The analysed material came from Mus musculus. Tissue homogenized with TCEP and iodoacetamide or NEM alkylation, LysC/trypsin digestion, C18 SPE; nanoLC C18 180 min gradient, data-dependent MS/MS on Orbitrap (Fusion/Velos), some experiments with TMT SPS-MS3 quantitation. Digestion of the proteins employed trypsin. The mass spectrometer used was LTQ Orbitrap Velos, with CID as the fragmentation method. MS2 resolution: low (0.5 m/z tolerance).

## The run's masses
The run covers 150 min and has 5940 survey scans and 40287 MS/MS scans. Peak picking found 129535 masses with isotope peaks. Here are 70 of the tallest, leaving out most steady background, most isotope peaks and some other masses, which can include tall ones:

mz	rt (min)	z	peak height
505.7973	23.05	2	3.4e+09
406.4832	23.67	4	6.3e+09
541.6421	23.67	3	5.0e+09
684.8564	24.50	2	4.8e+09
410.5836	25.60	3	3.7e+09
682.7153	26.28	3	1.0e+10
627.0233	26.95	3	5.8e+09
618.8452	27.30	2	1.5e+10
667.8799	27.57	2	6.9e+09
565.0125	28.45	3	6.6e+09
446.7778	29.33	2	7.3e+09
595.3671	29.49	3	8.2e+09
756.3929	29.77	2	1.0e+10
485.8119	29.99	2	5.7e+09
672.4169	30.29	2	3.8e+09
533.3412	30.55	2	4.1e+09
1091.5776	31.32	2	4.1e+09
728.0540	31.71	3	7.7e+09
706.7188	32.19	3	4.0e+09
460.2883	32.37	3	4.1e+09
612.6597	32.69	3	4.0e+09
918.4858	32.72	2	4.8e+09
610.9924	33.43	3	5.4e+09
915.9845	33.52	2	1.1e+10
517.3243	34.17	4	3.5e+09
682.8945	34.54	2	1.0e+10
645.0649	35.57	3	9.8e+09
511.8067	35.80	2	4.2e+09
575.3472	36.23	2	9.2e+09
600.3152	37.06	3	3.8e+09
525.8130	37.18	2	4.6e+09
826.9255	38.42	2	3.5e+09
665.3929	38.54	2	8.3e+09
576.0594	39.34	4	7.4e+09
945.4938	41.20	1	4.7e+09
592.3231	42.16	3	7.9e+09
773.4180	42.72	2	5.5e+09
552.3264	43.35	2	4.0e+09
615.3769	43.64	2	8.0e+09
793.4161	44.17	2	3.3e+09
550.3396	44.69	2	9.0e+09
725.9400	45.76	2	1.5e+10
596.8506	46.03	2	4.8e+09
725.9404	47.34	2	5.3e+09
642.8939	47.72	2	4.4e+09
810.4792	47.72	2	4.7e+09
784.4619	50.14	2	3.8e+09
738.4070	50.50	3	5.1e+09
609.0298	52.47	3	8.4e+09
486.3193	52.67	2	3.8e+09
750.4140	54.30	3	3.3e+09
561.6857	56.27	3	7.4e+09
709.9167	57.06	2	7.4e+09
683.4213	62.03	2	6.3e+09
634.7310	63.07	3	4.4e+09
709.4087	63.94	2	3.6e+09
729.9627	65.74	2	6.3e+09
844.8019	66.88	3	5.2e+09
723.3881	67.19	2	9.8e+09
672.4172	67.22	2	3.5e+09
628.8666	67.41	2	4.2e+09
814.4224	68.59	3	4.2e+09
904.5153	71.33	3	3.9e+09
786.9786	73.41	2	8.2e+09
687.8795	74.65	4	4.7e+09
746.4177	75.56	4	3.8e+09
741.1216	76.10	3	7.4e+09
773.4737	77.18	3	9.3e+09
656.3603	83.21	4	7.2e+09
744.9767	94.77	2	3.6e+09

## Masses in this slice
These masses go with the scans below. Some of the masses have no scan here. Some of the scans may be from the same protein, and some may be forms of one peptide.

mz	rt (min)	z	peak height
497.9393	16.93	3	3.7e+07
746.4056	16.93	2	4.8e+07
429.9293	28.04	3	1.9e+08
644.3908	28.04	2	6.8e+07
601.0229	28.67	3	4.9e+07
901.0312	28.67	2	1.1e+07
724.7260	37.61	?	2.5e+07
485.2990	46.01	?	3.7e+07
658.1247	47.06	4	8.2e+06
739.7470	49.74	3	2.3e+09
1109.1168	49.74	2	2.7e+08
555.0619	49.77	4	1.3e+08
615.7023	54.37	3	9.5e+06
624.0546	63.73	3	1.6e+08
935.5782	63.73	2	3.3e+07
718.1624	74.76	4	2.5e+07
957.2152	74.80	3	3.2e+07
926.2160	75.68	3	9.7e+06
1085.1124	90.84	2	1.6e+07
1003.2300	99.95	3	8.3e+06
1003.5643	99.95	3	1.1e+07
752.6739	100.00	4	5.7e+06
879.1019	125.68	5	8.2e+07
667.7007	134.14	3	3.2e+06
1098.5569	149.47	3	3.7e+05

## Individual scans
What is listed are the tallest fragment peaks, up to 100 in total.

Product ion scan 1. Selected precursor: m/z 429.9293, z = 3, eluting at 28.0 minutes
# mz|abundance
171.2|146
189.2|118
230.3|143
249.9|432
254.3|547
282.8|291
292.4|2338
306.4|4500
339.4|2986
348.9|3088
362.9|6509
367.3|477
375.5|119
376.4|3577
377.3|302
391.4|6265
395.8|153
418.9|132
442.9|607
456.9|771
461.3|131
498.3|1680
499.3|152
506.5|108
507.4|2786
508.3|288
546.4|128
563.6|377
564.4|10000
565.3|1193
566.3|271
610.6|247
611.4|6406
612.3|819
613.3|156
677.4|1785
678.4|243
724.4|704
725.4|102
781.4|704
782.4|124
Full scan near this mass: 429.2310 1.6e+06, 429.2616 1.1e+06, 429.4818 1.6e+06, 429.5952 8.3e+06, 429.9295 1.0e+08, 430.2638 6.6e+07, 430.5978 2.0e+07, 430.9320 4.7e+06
Proposed peptide: [TMT6plex]-HMLIGMK[TMT6plex]
ID confidence: high, 99%
Runners-up: none
Fragment assignments: y1 at 376.4, y2 at 507.4, y2++ at 254.3, y3 at 564.4, y3++ at 282.8, y4 at 677.4, y4++ at 339.4, b1 at 367.3, b2 at 498.3, b3 at 611.4, b3++ at 306.4, b4 at 724.4, b4++ at 362.9, b5 at 781.4, b5++ at 391.4, b6++ at 456.9, y1 isotope at 377.3, b2 isotope at 499.3, y2 isotope at 508.3, y3 isotope at 565.3, b3 isotope at 612.3, y4 isotope at 678.4, b4 isotope at 725.4, b5 isotope at 782.4

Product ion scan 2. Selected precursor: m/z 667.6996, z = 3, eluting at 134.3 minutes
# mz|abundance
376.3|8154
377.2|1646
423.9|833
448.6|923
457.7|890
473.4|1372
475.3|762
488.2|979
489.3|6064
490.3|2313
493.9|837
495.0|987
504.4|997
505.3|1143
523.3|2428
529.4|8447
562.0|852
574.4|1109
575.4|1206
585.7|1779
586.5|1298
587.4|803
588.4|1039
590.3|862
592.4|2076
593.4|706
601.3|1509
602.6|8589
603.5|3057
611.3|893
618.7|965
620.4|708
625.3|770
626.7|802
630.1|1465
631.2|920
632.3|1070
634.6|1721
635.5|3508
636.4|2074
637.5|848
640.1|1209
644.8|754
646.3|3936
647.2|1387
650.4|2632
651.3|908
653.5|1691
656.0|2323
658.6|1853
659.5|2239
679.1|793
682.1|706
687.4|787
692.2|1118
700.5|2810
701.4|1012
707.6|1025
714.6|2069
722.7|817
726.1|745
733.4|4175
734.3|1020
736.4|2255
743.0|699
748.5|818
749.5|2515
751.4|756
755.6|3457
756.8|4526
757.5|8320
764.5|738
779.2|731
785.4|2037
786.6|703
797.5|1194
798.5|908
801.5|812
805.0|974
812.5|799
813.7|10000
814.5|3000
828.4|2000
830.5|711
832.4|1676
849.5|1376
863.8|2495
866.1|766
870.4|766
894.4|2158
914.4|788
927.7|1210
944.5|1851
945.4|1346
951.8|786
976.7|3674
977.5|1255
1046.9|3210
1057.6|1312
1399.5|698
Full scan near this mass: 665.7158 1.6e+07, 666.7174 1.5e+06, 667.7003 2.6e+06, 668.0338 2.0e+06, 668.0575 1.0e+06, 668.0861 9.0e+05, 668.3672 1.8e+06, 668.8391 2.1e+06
Proposed peptide: no peptide assigned

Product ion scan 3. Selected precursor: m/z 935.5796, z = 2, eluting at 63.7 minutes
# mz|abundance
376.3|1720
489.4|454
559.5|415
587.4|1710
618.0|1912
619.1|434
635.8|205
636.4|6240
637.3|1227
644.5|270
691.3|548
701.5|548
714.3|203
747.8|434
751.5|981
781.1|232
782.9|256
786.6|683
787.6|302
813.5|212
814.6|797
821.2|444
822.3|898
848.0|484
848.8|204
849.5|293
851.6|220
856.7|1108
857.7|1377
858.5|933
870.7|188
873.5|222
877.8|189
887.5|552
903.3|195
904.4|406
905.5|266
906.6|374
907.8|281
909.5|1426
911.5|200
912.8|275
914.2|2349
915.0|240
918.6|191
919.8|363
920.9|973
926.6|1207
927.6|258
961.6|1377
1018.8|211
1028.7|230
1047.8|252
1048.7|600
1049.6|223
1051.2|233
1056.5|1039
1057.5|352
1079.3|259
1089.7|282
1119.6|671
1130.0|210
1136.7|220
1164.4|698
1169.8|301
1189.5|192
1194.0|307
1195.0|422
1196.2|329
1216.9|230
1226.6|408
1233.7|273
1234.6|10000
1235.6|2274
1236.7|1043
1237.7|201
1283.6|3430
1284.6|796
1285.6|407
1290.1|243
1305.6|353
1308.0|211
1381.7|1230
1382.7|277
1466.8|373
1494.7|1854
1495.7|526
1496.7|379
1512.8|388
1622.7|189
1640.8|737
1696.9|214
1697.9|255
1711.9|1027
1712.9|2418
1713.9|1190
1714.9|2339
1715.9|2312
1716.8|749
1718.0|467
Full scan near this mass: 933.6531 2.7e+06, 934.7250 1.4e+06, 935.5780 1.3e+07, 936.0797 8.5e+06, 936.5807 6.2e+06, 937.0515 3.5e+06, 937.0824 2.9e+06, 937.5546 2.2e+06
Proposed peptide: [TMT6plex]-K[TMT6plex]GGIFSADFLK[TMT6plex]
ID confidence: high, 99%
Runners-up: none
Fragment assignments: y1 at 376.3, y2 at 489.4, y3 at 636.4, y4 at 751.5, y5 at 822.3, y6 at 909.5, y7 at 1056.5, y9 at 1226.6, y10 at 1283.6, b1 at 587.4, b2 at 644.5, b3 at 701.5, b4 at 814.6, b5 at 961.6, b6 at 1048.7, b7 at 1119.6, b8 at 1234.6, b8++ at 618.0, b9 at 1381.7, b10 at 1494.7, a1 at 559.5, a4 at 786.6, p-H2O++ at 926.6, y3 isotope at 637.3, b6 isotope at 1049.6, y7 isotope at 1057.5, b8 isotope at 1235.6, y10 isotope at 1284.6, b9 isotope at 1382.7, b10 isotope at 1495.7

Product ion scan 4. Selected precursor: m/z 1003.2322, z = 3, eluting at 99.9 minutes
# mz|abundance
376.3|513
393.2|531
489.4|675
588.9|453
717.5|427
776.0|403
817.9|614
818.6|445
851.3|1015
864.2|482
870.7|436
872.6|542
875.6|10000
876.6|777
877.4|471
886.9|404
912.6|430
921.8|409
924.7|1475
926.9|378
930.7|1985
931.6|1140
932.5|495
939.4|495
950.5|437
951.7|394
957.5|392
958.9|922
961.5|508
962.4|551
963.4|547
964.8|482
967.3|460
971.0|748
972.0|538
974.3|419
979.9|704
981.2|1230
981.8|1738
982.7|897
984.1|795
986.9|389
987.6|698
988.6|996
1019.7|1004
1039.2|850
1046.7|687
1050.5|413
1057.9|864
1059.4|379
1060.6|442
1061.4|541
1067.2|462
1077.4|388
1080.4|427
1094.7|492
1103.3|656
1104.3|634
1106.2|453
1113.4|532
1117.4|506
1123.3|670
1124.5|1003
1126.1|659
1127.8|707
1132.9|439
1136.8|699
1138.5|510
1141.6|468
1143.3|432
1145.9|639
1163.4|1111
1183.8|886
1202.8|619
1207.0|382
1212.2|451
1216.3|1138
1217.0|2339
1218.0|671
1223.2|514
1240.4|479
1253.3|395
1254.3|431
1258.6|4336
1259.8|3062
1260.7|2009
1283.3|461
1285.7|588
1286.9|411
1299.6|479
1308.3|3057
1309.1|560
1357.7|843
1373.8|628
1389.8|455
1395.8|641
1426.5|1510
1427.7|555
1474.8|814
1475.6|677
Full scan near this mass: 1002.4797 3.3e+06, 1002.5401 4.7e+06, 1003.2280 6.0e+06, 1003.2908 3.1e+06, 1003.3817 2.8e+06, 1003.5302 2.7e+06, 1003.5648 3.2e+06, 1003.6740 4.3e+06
Proposed peptide: [TMT6plex]-YPGGQSK[TMT6plex]PFTIDPDDTILDLK[TMT6plex]
ID confidence: high, 99%
Runners-up: none
Fragment assignments: y1 at 376.3, y2 at 489.4, y4 at 717.5, y7 at 1046.7, y9 at 1258.6, y10 at 1373.8, y20++ at 1308.3, b1 at 393.2, b12++ at 875.6, b14++ at 981.8, b15++ at 1039.2

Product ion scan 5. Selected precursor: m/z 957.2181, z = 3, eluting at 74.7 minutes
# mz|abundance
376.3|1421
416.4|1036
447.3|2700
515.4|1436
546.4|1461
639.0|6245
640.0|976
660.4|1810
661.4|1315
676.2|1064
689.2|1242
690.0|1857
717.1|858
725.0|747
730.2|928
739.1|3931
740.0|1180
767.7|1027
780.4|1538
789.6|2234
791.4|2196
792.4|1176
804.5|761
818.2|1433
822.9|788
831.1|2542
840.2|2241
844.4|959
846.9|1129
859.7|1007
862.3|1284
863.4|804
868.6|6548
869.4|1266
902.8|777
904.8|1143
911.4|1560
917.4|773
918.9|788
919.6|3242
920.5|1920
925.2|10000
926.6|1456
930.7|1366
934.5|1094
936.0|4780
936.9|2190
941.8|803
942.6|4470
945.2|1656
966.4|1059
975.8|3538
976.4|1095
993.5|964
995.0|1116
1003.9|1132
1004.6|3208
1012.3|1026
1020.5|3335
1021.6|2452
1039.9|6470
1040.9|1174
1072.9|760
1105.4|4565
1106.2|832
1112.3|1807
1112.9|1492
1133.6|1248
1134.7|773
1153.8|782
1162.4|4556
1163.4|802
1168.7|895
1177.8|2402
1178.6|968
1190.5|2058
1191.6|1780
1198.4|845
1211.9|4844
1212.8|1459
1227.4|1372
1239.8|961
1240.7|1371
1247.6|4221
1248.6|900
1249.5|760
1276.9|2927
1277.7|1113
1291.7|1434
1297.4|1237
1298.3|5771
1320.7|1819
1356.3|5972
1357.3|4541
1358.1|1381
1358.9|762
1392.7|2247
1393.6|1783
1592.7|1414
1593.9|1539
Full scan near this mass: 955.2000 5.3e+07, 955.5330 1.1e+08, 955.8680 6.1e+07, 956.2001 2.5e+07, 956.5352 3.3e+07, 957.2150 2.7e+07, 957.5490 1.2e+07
Proposed peptide: [TMT6plex]-SVVMGTK[TMT6plex]DTVTTGLTGAMNVAK[TMT6plex] with an M+1 precursor
ID confidence: high, 99%
Runners-up: none
Fragment assignments: y1 at 376.3, y2 at 447.3, y3 at 546.4, y4 at 660.4, y5 at 791.4, y6 at 862.3, y7 at 919.6, y8 at 1020.5, y9 at 1133.6, y10 at 1190.5, y11 at 1291.7, y12 at 1392.7, y14 at 1592.7, y18++ at 1112.3, y19++ at 1177.8, y20++ at 1227.4, b2 at 416.4, b3 at 515.4, b6 at 804.5, b8++ at 639.0, b10++ at 739.1, b11++ at 789.6, b12++ at 840.2, b13++ at 868.6, b14++ at 925.2, b15++ at 975.8, b17++ at 1039.9, b18++ at 1105.4, b19++ at 1162.4, b20++ at 1211.9, b21++ at 1247.6, y6-H2O at 844.4, b13-H2O++ at 859.7, y21++ or b8 at 1276.9, y5 isotope at 792.4, y6 isotope at 863.4, y7 isotope at 920.5, y8 isotope at 1021.6, y9 isotope at 1134.7, y10 isotope at 1191.6, y12 isotope at 1393.6, y14 isotope at 1593.9

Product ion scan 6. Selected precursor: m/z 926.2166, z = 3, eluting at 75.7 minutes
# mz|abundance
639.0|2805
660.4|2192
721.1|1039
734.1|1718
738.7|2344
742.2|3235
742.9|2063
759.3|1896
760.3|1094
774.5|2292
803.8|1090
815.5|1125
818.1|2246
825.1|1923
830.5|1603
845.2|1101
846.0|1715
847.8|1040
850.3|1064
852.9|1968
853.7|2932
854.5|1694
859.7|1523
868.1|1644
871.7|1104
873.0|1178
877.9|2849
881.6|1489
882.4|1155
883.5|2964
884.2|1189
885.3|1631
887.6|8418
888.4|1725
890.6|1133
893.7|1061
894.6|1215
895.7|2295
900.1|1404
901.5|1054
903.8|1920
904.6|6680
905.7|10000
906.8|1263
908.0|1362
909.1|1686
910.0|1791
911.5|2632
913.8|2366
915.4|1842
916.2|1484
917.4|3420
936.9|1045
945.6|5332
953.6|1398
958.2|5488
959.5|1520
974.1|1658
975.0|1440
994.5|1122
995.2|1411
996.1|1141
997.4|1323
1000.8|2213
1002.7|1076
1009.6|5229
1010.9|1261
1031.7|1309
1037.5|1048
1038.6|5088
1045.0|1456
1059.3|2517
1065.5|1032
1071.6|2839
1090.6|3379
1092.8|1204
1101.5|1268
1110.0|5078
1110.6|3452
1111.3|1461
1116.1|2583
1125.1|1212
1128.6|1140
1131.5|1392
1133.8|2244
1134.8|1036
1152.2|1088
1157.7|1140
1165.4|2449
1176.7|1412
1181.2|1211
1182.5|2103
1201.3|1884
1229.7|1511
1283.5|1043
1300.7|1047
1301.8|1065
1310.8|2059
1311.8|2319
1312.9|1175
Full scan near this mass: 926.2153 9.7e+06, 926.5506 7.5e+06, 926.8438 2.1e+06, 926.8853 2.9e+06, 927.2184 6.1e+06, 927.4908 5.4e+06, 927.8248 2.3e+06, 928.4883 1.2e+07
Proposed peptide: [TMT6plex]-SVVMGTK[TMT6plex]DTVATGLAGAVNVAK[TMT6plex]
ID confidence: high, 99%
Runners-up: none
Fragment assignments: y4 at 660.4, y5 at 759.3, y6 at 830.5, y7 at 887.6, y9 at 1071.6, y10 at 1128.6, y11 at 1229.7, y12 at 1300.7, y20++ at 1181.2, b11++ at 774.5, b12++ at 825.1, b13++ at 853.7, b14++ at 910.0, b15++ at 945.6, b16++ at 974.1, b17++ at 1009.6, b18++ at 1059.3, b19++ at 1116.1, b21++ at 1201.3, y10-H2O at 1110.6, y5 isotope at 760.3, y12 isotope at 1301.8

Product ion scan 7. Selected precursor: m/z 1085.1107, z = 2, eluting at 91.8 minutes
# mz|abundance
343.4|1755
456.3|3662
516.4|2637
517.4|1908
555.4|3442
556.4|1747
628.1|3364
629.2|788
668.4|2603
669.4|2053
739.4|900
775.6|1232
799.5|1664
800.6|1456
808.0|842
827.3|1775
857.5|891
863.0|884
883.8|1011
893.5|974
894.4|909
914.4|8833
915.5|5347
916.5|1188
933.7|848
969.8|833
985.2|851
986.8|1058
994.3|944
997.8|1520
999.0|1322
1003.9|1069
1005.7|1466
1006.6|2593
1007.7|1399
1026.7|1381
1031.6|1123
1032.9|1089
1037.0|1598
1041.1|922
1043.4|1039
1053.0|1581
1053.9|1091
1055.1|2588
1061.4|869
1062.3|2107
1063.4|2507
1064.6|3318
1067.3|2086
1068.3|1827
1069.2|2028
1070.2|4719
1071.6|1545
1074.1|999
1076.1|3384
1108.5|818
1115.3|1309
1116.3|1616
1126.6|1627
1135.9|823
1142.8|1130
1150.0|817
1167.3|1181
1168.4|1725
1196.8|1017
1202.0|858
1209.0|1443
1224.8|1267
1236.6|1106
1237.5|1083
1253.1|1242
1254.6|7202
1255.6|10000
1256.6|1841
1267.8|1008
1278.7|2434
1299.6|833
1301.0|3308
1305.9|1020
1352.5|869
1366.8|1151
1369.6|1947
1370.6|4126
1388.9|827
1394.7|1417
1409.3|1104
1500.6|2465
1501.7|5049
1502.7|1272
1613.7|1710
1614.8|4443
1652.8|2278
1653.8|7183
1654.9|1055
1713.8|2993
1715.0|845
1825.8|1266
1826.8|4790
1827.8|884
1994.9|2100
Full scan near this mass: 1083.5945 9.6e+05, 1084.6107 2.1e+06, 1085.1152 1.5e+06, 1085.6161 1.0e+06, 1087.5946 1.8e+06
Proposed peptide: unknown

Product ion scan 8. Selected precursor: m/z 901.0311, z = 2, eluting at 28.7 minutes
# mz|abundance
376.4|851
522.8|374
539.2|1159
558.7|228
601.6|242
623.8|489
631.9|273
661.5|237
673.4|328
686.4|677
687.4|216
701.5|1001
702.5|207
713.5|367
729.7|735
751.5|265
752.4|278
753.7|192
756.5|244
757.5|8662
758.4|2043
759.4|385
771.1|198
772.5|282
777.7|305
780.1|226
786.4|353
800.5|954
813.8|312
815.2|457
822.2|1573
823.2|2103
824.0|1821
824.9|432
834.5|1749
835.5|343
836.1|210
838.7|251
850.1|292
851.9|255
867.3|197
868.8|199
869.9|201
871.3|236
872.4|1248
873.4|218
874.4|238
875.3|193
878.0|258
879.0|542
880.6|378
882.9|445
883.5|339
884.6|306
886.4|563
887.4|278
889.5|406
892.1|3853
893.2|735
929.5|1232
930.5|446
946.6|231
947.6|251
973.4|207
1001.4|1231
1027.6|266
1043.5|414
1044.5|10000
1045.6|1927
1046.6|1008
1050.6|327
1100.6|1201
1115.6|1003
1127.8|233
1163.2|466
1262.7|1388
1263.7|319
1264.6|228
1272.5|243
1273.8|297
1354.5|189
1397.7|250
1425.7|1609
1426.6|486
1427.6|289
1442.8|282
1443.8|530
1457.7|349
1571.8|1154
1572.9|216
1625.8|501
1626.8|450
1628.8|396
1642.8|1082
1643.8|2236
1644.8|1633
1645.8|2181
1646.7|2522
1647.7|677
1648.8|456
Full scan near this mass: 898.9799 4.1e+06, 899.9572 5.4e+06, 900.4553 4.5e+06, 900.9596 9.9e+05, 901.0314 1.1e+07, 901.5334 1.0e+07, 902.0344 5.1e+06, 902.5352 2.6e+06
Proposed peptide: [TMT6plex]-NK[TMT6plex]VEDAFYK[TMT6plex]
ID confidence: high, 99%
Runners-up: none
Fragment assignments: y1 at 376.4, y2 at 539.2, y3 at 686.4, y4 at 757.5, y5 at 872.4, y6 at 1001.4, y7 at 1100.6, y8 at 1457.7, b2 at 701.5, b3 at 800.5, b4 at 929.5, b5 at 1044.5, b6 at 1115.6, b7 at 1262.7, b8 at 1425.7, b5-NH3 at 1027.6, a2 at 673.4, a3 at 772.5, a8 at 1397.7, p-H2O++ at 892.1, y3 isotope at 687.4, b2 isotope at 702.5, y4 isotope at 758.4, y5 isotope at 873.4, b4 isotope at 930.5, b5 isotope at 1045.6, b7 isotope at 1263.7, b8 isotope at 1426.6

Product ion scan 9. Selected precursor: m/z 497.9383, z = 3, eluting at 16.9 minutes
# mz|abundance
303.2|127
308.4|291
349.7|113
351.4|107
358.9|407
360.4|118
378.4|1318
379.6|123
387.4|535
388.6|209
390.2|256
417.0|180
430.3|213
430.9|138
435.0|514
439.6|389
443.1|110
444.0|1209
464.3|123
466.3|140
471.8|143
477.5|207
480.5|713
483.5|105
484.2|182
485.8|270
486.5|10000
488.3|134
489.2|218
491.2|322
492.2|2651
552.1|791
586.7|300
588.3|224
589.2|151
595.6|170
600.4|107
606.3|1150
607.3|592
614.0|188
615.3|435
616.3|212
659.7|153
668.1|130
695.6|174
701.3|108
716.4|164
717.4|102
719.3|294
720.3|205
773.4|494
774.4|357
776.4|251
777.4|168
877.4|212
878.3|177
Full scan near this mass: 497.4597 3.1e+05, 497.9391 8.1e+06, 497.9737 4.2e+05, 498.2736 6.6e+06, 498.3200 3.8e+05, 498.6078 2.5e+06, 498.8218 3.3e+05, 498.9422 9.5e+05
Proposed peptide: [TMT6plex]-GTVQTGLDTSQR
ID confidence: high, 99%
Runners-up: none
Fragment assignments: y3 at 390.2, y4 at 491.2, y5 at 606.3, y6 at 719.3, y7 at 776.4, y8 at 877.4, b4 at 615.3, b6 at 773.4, b6++ at 387.4, b7++ at 444.0, y5-H2O at 588.3, b6-H2O++ at 378.4, y5 isotope at 607.3, b4 isotope at 616.3

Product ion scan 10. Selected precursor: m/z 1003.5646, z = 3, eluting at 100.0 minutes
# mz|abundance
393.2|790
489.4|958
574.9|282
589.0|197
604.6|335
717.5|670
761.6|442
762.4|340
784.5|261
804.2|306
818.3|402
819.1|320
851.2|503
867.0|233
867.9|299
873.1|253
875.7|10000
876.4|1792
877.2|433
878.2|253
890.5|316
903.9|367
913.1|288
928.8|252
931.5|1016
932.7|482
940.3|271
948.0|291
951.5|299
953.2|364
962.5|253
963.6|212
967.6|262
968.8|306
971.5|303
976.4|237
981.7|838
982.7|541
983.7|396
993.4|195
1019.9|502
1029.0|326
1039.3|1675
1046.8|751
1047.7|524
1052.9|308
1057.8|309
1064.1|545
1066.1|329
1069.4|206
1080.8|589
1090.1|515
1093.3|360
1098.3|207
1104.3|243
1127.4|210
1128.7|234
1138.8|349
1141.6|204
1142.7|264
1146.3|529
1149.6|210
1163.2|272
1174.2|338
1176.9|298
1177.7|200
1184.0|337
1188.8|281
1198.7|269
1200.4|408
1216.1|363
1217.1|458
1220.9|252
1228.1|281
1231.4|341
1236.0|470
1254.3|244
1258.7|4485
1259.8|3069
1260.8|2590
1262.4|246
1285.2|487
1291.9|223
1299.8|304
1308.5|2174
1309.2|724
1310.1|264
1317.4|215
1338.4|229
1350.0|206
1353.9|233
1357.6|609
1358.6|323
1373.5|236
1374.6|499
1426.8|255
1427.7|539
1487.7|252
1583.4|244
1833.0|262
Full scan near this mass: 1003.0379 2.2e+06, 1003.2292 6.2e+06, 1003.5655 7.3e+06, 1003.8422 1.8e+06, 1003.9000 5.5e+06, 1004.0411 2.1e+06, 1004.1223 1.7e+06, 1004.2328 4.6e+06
Proposed peptide: [TMT6plex]-YPGGQSK[TMT6plex]PFTIDPDDTILDLK[TMT6plex] with an M+1 precursor
ID confidence: fairly high, 95%
Runners-up: none
Fragment assignments: y2 at 489.4, y4 at 717.5, y6 at 931.5, y9 at 1258.7, y16++ at 1138.8, y20++ at 1308.5, b1 at 393.2, b10++ at 761.6, b12++ at 875.7, b14++ at 981.7, b15++ at 1039.3

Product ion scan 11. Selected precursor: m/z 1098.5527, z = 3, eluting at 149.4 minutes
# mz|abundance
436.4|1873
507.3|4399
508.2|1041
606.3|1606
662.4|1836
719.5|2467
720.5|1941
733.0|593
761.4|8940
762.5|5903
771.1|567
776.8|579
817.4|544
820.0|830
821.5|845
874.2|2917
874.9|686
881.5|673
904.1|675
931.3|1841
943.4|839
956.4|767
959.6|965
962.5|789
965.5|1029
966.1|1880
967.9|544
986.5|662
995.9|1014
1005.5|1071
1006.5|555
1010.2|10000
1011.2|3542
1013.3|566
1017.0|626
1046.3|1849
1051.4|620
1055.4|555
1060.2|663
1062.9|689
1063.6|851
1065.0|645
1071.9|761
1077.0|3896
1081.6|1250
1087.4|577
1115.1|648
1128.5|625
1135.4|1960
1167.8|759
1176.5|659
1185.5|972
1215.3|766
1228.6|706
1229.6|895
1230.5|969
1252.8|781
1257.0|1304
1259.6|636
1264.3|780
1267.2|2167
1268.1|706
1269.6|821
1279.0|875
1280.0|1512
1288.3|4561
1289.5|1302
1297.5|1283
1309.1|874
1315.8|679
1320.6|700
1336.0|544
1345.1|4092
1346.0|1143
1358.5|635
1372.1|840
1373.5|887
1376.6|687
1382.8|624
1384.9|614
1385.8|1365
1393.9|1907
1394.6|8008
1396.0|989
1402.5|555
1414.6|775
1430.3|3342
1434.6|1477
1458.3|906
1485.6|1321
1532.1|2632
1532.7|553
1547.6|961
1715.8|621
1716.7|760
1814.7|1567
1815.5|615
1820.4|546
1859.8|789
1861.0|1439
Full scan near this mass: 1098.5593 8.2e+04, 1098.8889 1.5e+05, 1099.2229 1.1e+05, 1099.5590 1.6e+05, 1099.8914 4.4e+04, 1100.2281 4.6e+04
Proposed peptide: [TMT6plex]-ITAFVPNDGC[Nethylmaleimide]LNFIEENDEVLVAGFGR
ID confidence: fairly high, 90%
Runners-up: none
Fragment assignments: y4 at 436.4, y5 at 507.3, y6 at 606.3, y7 at 719.5, y11 at 1176.5, y13 at 1434.6, y14 at 1547.6, y22++ at 1267.2, b4 at 662.4, b5 at 761.4, b13++ at 874.2, b20++ at 1288.3, b21++ at 1345.1, b22++ at 1394.6, b24++ at 1458.3, b25++ at 1532.1, b19-H2O++ at 1229.6, y5 isotope at 508.2

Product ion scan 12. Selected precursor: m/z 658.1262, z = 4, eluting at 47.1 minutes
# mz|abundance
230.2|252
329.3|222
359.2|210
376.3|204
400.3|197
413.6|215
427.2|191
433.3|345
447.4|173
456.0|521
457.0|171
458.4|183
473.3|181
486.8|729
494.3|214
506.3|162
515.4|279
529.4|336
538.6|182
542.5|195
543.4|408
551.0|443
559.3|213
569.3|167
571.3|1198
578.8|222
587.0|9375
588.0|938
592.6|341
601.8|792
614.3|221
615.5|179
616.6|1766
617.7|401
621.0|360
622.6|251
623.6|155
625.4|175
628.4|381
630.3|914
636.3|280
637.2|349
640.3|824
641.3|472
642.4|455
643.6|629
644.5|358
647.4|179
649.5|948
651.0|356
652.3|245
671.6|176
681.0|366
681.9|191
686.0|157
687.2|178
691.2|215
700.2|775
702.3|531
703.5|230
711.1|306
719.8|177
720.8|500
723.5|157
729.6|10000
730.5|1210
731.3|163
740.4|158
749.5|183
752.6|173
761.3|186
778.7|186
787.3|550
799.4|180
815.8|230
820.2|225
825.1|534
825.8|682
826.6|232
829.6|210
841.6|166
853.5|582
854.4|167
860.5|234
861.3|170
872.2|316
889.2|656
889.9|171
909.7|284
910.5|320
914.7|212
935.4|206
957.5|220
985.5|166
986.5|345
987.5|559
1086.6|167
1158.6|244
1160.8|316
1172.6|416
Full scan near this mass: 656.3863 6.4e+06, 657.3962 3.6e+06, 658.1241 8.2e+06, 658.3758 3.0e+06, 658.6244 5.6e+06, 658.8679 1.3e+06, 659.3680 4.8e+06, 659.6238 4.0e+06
Proposed peptide: [TMT6plex]-RILAGLGFDPEMQNRPTQK[TMT6plex]
ID confidence: high, 99%
Runners-up: none
Fragment assignments: y1 at 376.3, y4 at 702.3, y8++ at 616.6, y9++ at 681.0, y10++ at 729.6, y12++ at 860.5, b6 at 853.5, b7 at 910.5, b9 at 1172.6, b9++ at 587.0, b13++ at 829.6, y4 isotope at 703.5, b6 isotope at 854.4

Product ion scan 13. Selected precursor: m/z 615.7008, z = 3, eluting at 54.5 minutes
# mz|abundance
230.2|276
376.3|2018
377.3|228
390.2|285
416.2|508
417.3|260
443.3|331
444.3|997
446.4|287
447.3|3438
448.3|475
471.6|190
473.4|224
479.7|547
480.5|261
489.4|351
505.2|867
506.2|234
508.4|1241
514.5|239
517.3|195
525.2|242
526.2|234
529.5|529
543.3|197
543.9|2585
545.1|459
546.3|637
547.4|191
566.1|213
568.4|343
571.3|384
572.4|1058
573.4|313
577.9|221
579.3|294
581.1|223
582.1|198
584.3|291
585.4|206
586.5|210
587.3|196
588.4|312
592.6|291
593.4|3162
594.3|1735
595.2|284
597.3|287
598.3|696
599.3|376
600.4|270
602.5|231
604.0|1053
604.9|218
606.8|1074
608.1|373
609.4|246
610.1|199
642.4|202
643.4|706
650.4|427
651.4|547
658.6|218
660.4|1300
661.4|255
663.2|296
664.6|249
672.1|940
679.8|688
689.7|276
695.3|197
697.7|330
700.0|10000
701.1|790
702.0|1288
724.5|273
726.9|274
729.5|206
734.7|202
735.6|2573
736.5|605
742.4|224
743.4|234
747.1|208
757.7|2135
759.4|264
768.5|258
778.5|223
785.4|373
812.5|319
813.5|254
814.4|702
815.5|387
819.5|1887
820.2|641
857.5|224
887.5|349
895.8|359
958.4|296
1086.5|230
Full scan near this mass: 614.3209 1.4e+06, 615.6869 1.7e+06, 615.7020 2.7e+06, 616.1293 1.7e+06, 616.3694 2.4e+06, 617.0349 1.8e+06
Relative to scan 6, the neutral mass is about 931.55 Da lighter. Recurring here: that scan's y4. Moved by the same mass, divided by the ion's charge: that scan's b16++ to 508.4 (b9++ here), b17++ to 543.9 (b10++ here), b18++ to 593.4 (b11++ here), b21++ to 735.6 (b14++ here).
Proposed peptide: [TMT6plex]-DTVATGLAGAVNVAK[TMT6plex]
ID confidence: high, 99%
Runners-up: none
Fragment assignments: y1 at 376.3, y2 at 447.3, y3 at 546.3, y4 at 660.4, b2 at 446.4, b9++ at 508.4, b10 at 1086.5, b10++ at 543.9, b11++ at 593.4, b13++ at 700.0, b14++ at 735.6, y7++ or b7++ at 444.3, y11-NH3++ or y11-H2O++ at 606.8, y1 isotope at 377.3, y2 isotope at 448.3, y3 isotope at 547.4, y4 isotope at 661.4

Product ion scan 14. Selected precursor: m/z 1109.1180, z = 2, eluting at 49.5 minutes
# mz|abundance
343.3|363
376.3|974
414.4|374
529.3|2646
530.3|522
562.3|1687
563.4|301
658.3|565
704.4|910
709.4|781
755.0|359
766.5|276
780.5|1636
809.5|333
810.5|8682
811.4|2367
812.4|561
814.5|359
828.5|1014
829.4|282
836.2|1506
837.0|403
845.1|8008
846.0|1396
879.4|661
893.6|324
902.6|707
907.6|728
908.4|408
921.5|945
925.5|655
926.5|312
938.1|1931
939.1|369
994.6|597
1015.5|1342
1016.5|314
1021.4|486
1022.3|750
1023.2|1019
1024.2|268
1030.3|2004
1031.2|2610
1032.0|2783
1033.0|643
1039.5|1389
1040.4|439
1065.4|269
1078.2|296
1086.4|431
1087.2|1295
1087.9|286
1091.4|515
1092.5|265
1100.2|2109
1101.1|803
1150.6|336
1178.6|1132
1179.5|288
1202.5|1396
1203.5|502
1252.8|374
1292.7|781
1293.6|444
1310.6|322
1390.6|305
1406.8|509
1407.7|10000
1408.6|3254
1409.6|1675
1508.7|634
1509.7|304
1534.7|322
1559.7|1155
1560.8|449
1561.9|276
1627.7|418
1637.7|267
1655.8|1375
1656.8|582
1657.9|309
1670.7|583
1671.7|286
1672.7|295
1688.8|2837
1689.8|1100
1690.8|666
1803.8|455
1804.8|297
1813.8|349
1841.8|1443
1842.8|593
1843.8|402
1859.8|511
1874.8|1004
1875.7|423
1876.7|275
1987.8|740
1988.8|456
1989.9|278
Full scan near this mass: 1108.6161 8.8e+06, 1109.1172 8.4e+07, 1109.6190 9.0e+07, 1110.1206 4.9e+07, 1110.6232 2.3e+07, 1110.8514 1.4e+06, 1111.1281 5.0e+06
Proposed peptide: [TMT6plex]-IADEK[TMT6plex]YNDTFWK[TMT6plex]
ID confidence: high, 99%
Runners-up: none
Fragment assignments: y1 at 376.3, y2 at 562.3, y3 at 709.4, y4 at 810.5, y5 at 925.5, y6 at 1039.5, y7 at 1202.5, y8 at 1559.7, y8++ at 780.5, y9 at 1688.8, y9++ at 845.1, y10 at 1803.8, y11 at 1874.8, y11++ at 938.1, b1 at 343.3, b3 at 529.3, b4 at 658.3, b5 at 1015.5, b6 at 1178.6, b7 at 1292.7, b8 at 1407.7, b8++ at 704.4, b9 at 1508.7, b10 at 1655.8, b10++ at 828.5, b11 at 1841.8, b11++ at 921.5, y6-H2O at 1021.4, y6-NH3 at 1022.3, y9-H2O at 1670.7, b8-NH3 at 1390.6, b10-H2O at 1637.7, a6 at 1150.6, a10 at 1627.7, p-H2O++ at 1100.2, b3 isotope at 530.3, y2 isotope at 563.4, y4 isotope at 811.4, y5 isotope at 926.5, b5 isotope at 1016.5, y6 isotope at 1040.4, b6 isotope at 1179.5, y7 isotope at 1203.5, b7 isotope at 1293.6, b8 isotope at 1408.6, b9 isotope at 1509.7, y8 isotope at 1560.8, b10 isotope at 1656.8, y9 isotope at 1689.8, y10 isotope at 1804.8, b11 isotope at 1842.8, y11 isotope at 1875.7

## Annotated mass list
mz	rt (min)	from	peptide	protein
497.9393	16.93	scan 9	[TMT6plex]-GTVQTGLDTSQR	Plin4
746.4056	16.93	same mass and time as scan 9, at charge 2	[TMT6plex]-GTVQTGLDTSQR	Plin4
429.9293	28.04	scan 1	[TMT6plex]-HMLIGMK[TMT6plex]	Plin4
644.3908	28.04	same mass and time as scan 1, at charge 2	[TMT6plex]-HMLIGMK[TMT6plex]	Plin4
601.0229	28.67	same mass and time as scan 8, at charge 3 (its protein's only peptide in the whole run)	[TMT6plex]-NK[TMT6plex]VEDAFYK[TMT6plex]	Mtres1 (rests on one peptide)
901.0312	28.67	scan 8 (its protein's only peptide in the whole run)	[TMT6plex]-NK[TMT6plex]VEDAFYK[TMT6plex]	Mtres1 (rests on one peptide)
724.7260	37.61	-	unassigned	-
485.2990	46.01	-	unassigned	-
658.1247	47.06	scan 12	[TMT6plex]-RILAGLGFDPEMQNRPTQK[TMT6plex]	Abcf1
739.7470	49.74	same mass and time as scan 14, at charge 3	[TMT6plex]-IADEK[TMT6plex]YNDTFWK[TMT6plex]	Hsp90b1
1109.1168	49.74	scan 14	[TMT6plex]-IADEK[TMT6plex]YNDTFWK[TMT6plex]	Hsp90b1
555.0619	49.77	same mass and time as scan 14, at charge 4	[TMT6plex]-IADEK[TMT6plex]YNDTFWK[TMT6plex]	Hsp90b1
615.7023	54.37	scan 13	[TMT6plex]-DTVATGLAGAVNVAK[TMT6plex]	Plin4
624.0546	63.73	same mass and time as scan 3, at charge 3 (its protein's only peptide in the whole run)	[TMT6plex]-K[TMT6plex]GGIFSADFLK[TMT6plex]	Bnip3 (rests on one peptide)
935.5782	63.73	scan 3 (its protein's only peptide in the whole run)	[TMT6plex]-K[TMT6plex]GGIFSADFLK[TMT6plex]	Bnip3 (rests on one peptide)
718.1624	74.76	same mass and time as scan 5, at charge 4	[TMT6plex]-SVVMGTK[TMT6plex]DTVTTGLTGAMNVAK[TMT6plex] with an M+1 precursor	Plin4
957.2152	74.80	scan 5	[TMT6plex]-SVVMGTK[TMT6plex]DTVTTGLTGAMNVAK[TMT6plex] with an M+1 precursor	Plin4
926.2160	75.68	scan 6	[TMT6plex]-SVVMGTK[TMT6plex]DTVATGLAGAVNVAK[TMT6plex]	Plin4
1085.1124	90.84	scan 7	unassigned	-
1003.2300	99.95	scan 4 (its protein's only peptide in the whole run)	[TMT6plex]-YPGGQSK[TMT6plex]PFTIDPDDTILDLK[TMT6plex]	Oasl2 (rests on one peptide)
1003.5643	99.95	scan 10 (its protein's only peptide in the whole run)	[TMT6plex]-YPGGQSK[TMT6plex]PFTIDPDDTILDLK[TMT6plex] with an M+1 precursor	Oasl2 (rests on one peptide)
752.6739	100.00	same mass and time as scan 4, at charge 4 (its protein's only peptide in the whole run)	[TMT6plex]-YPGGQSK[TMT6plex]PFTIDPDDTILDLK[TMT6plex]	Oasl2 (rests on one peptide)
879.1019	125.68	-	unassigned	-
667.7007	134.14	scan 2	unassigned	-
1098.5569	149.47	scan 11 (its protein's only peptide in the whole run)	[TMT6plex]-ITAFVPNDGC[Nethylmaleimide]LNFIEENDEVLVAGFGR	Rps23 (rests on one peptide)

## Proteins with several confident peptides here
- Scans 1, 5, 6, 9 and 13: 5 peptides of Perilipin-4 (Plin4, O88492). These scans cover residues 191-212, 257-278, 774-785 and 1038-1044 of its 1403 residues.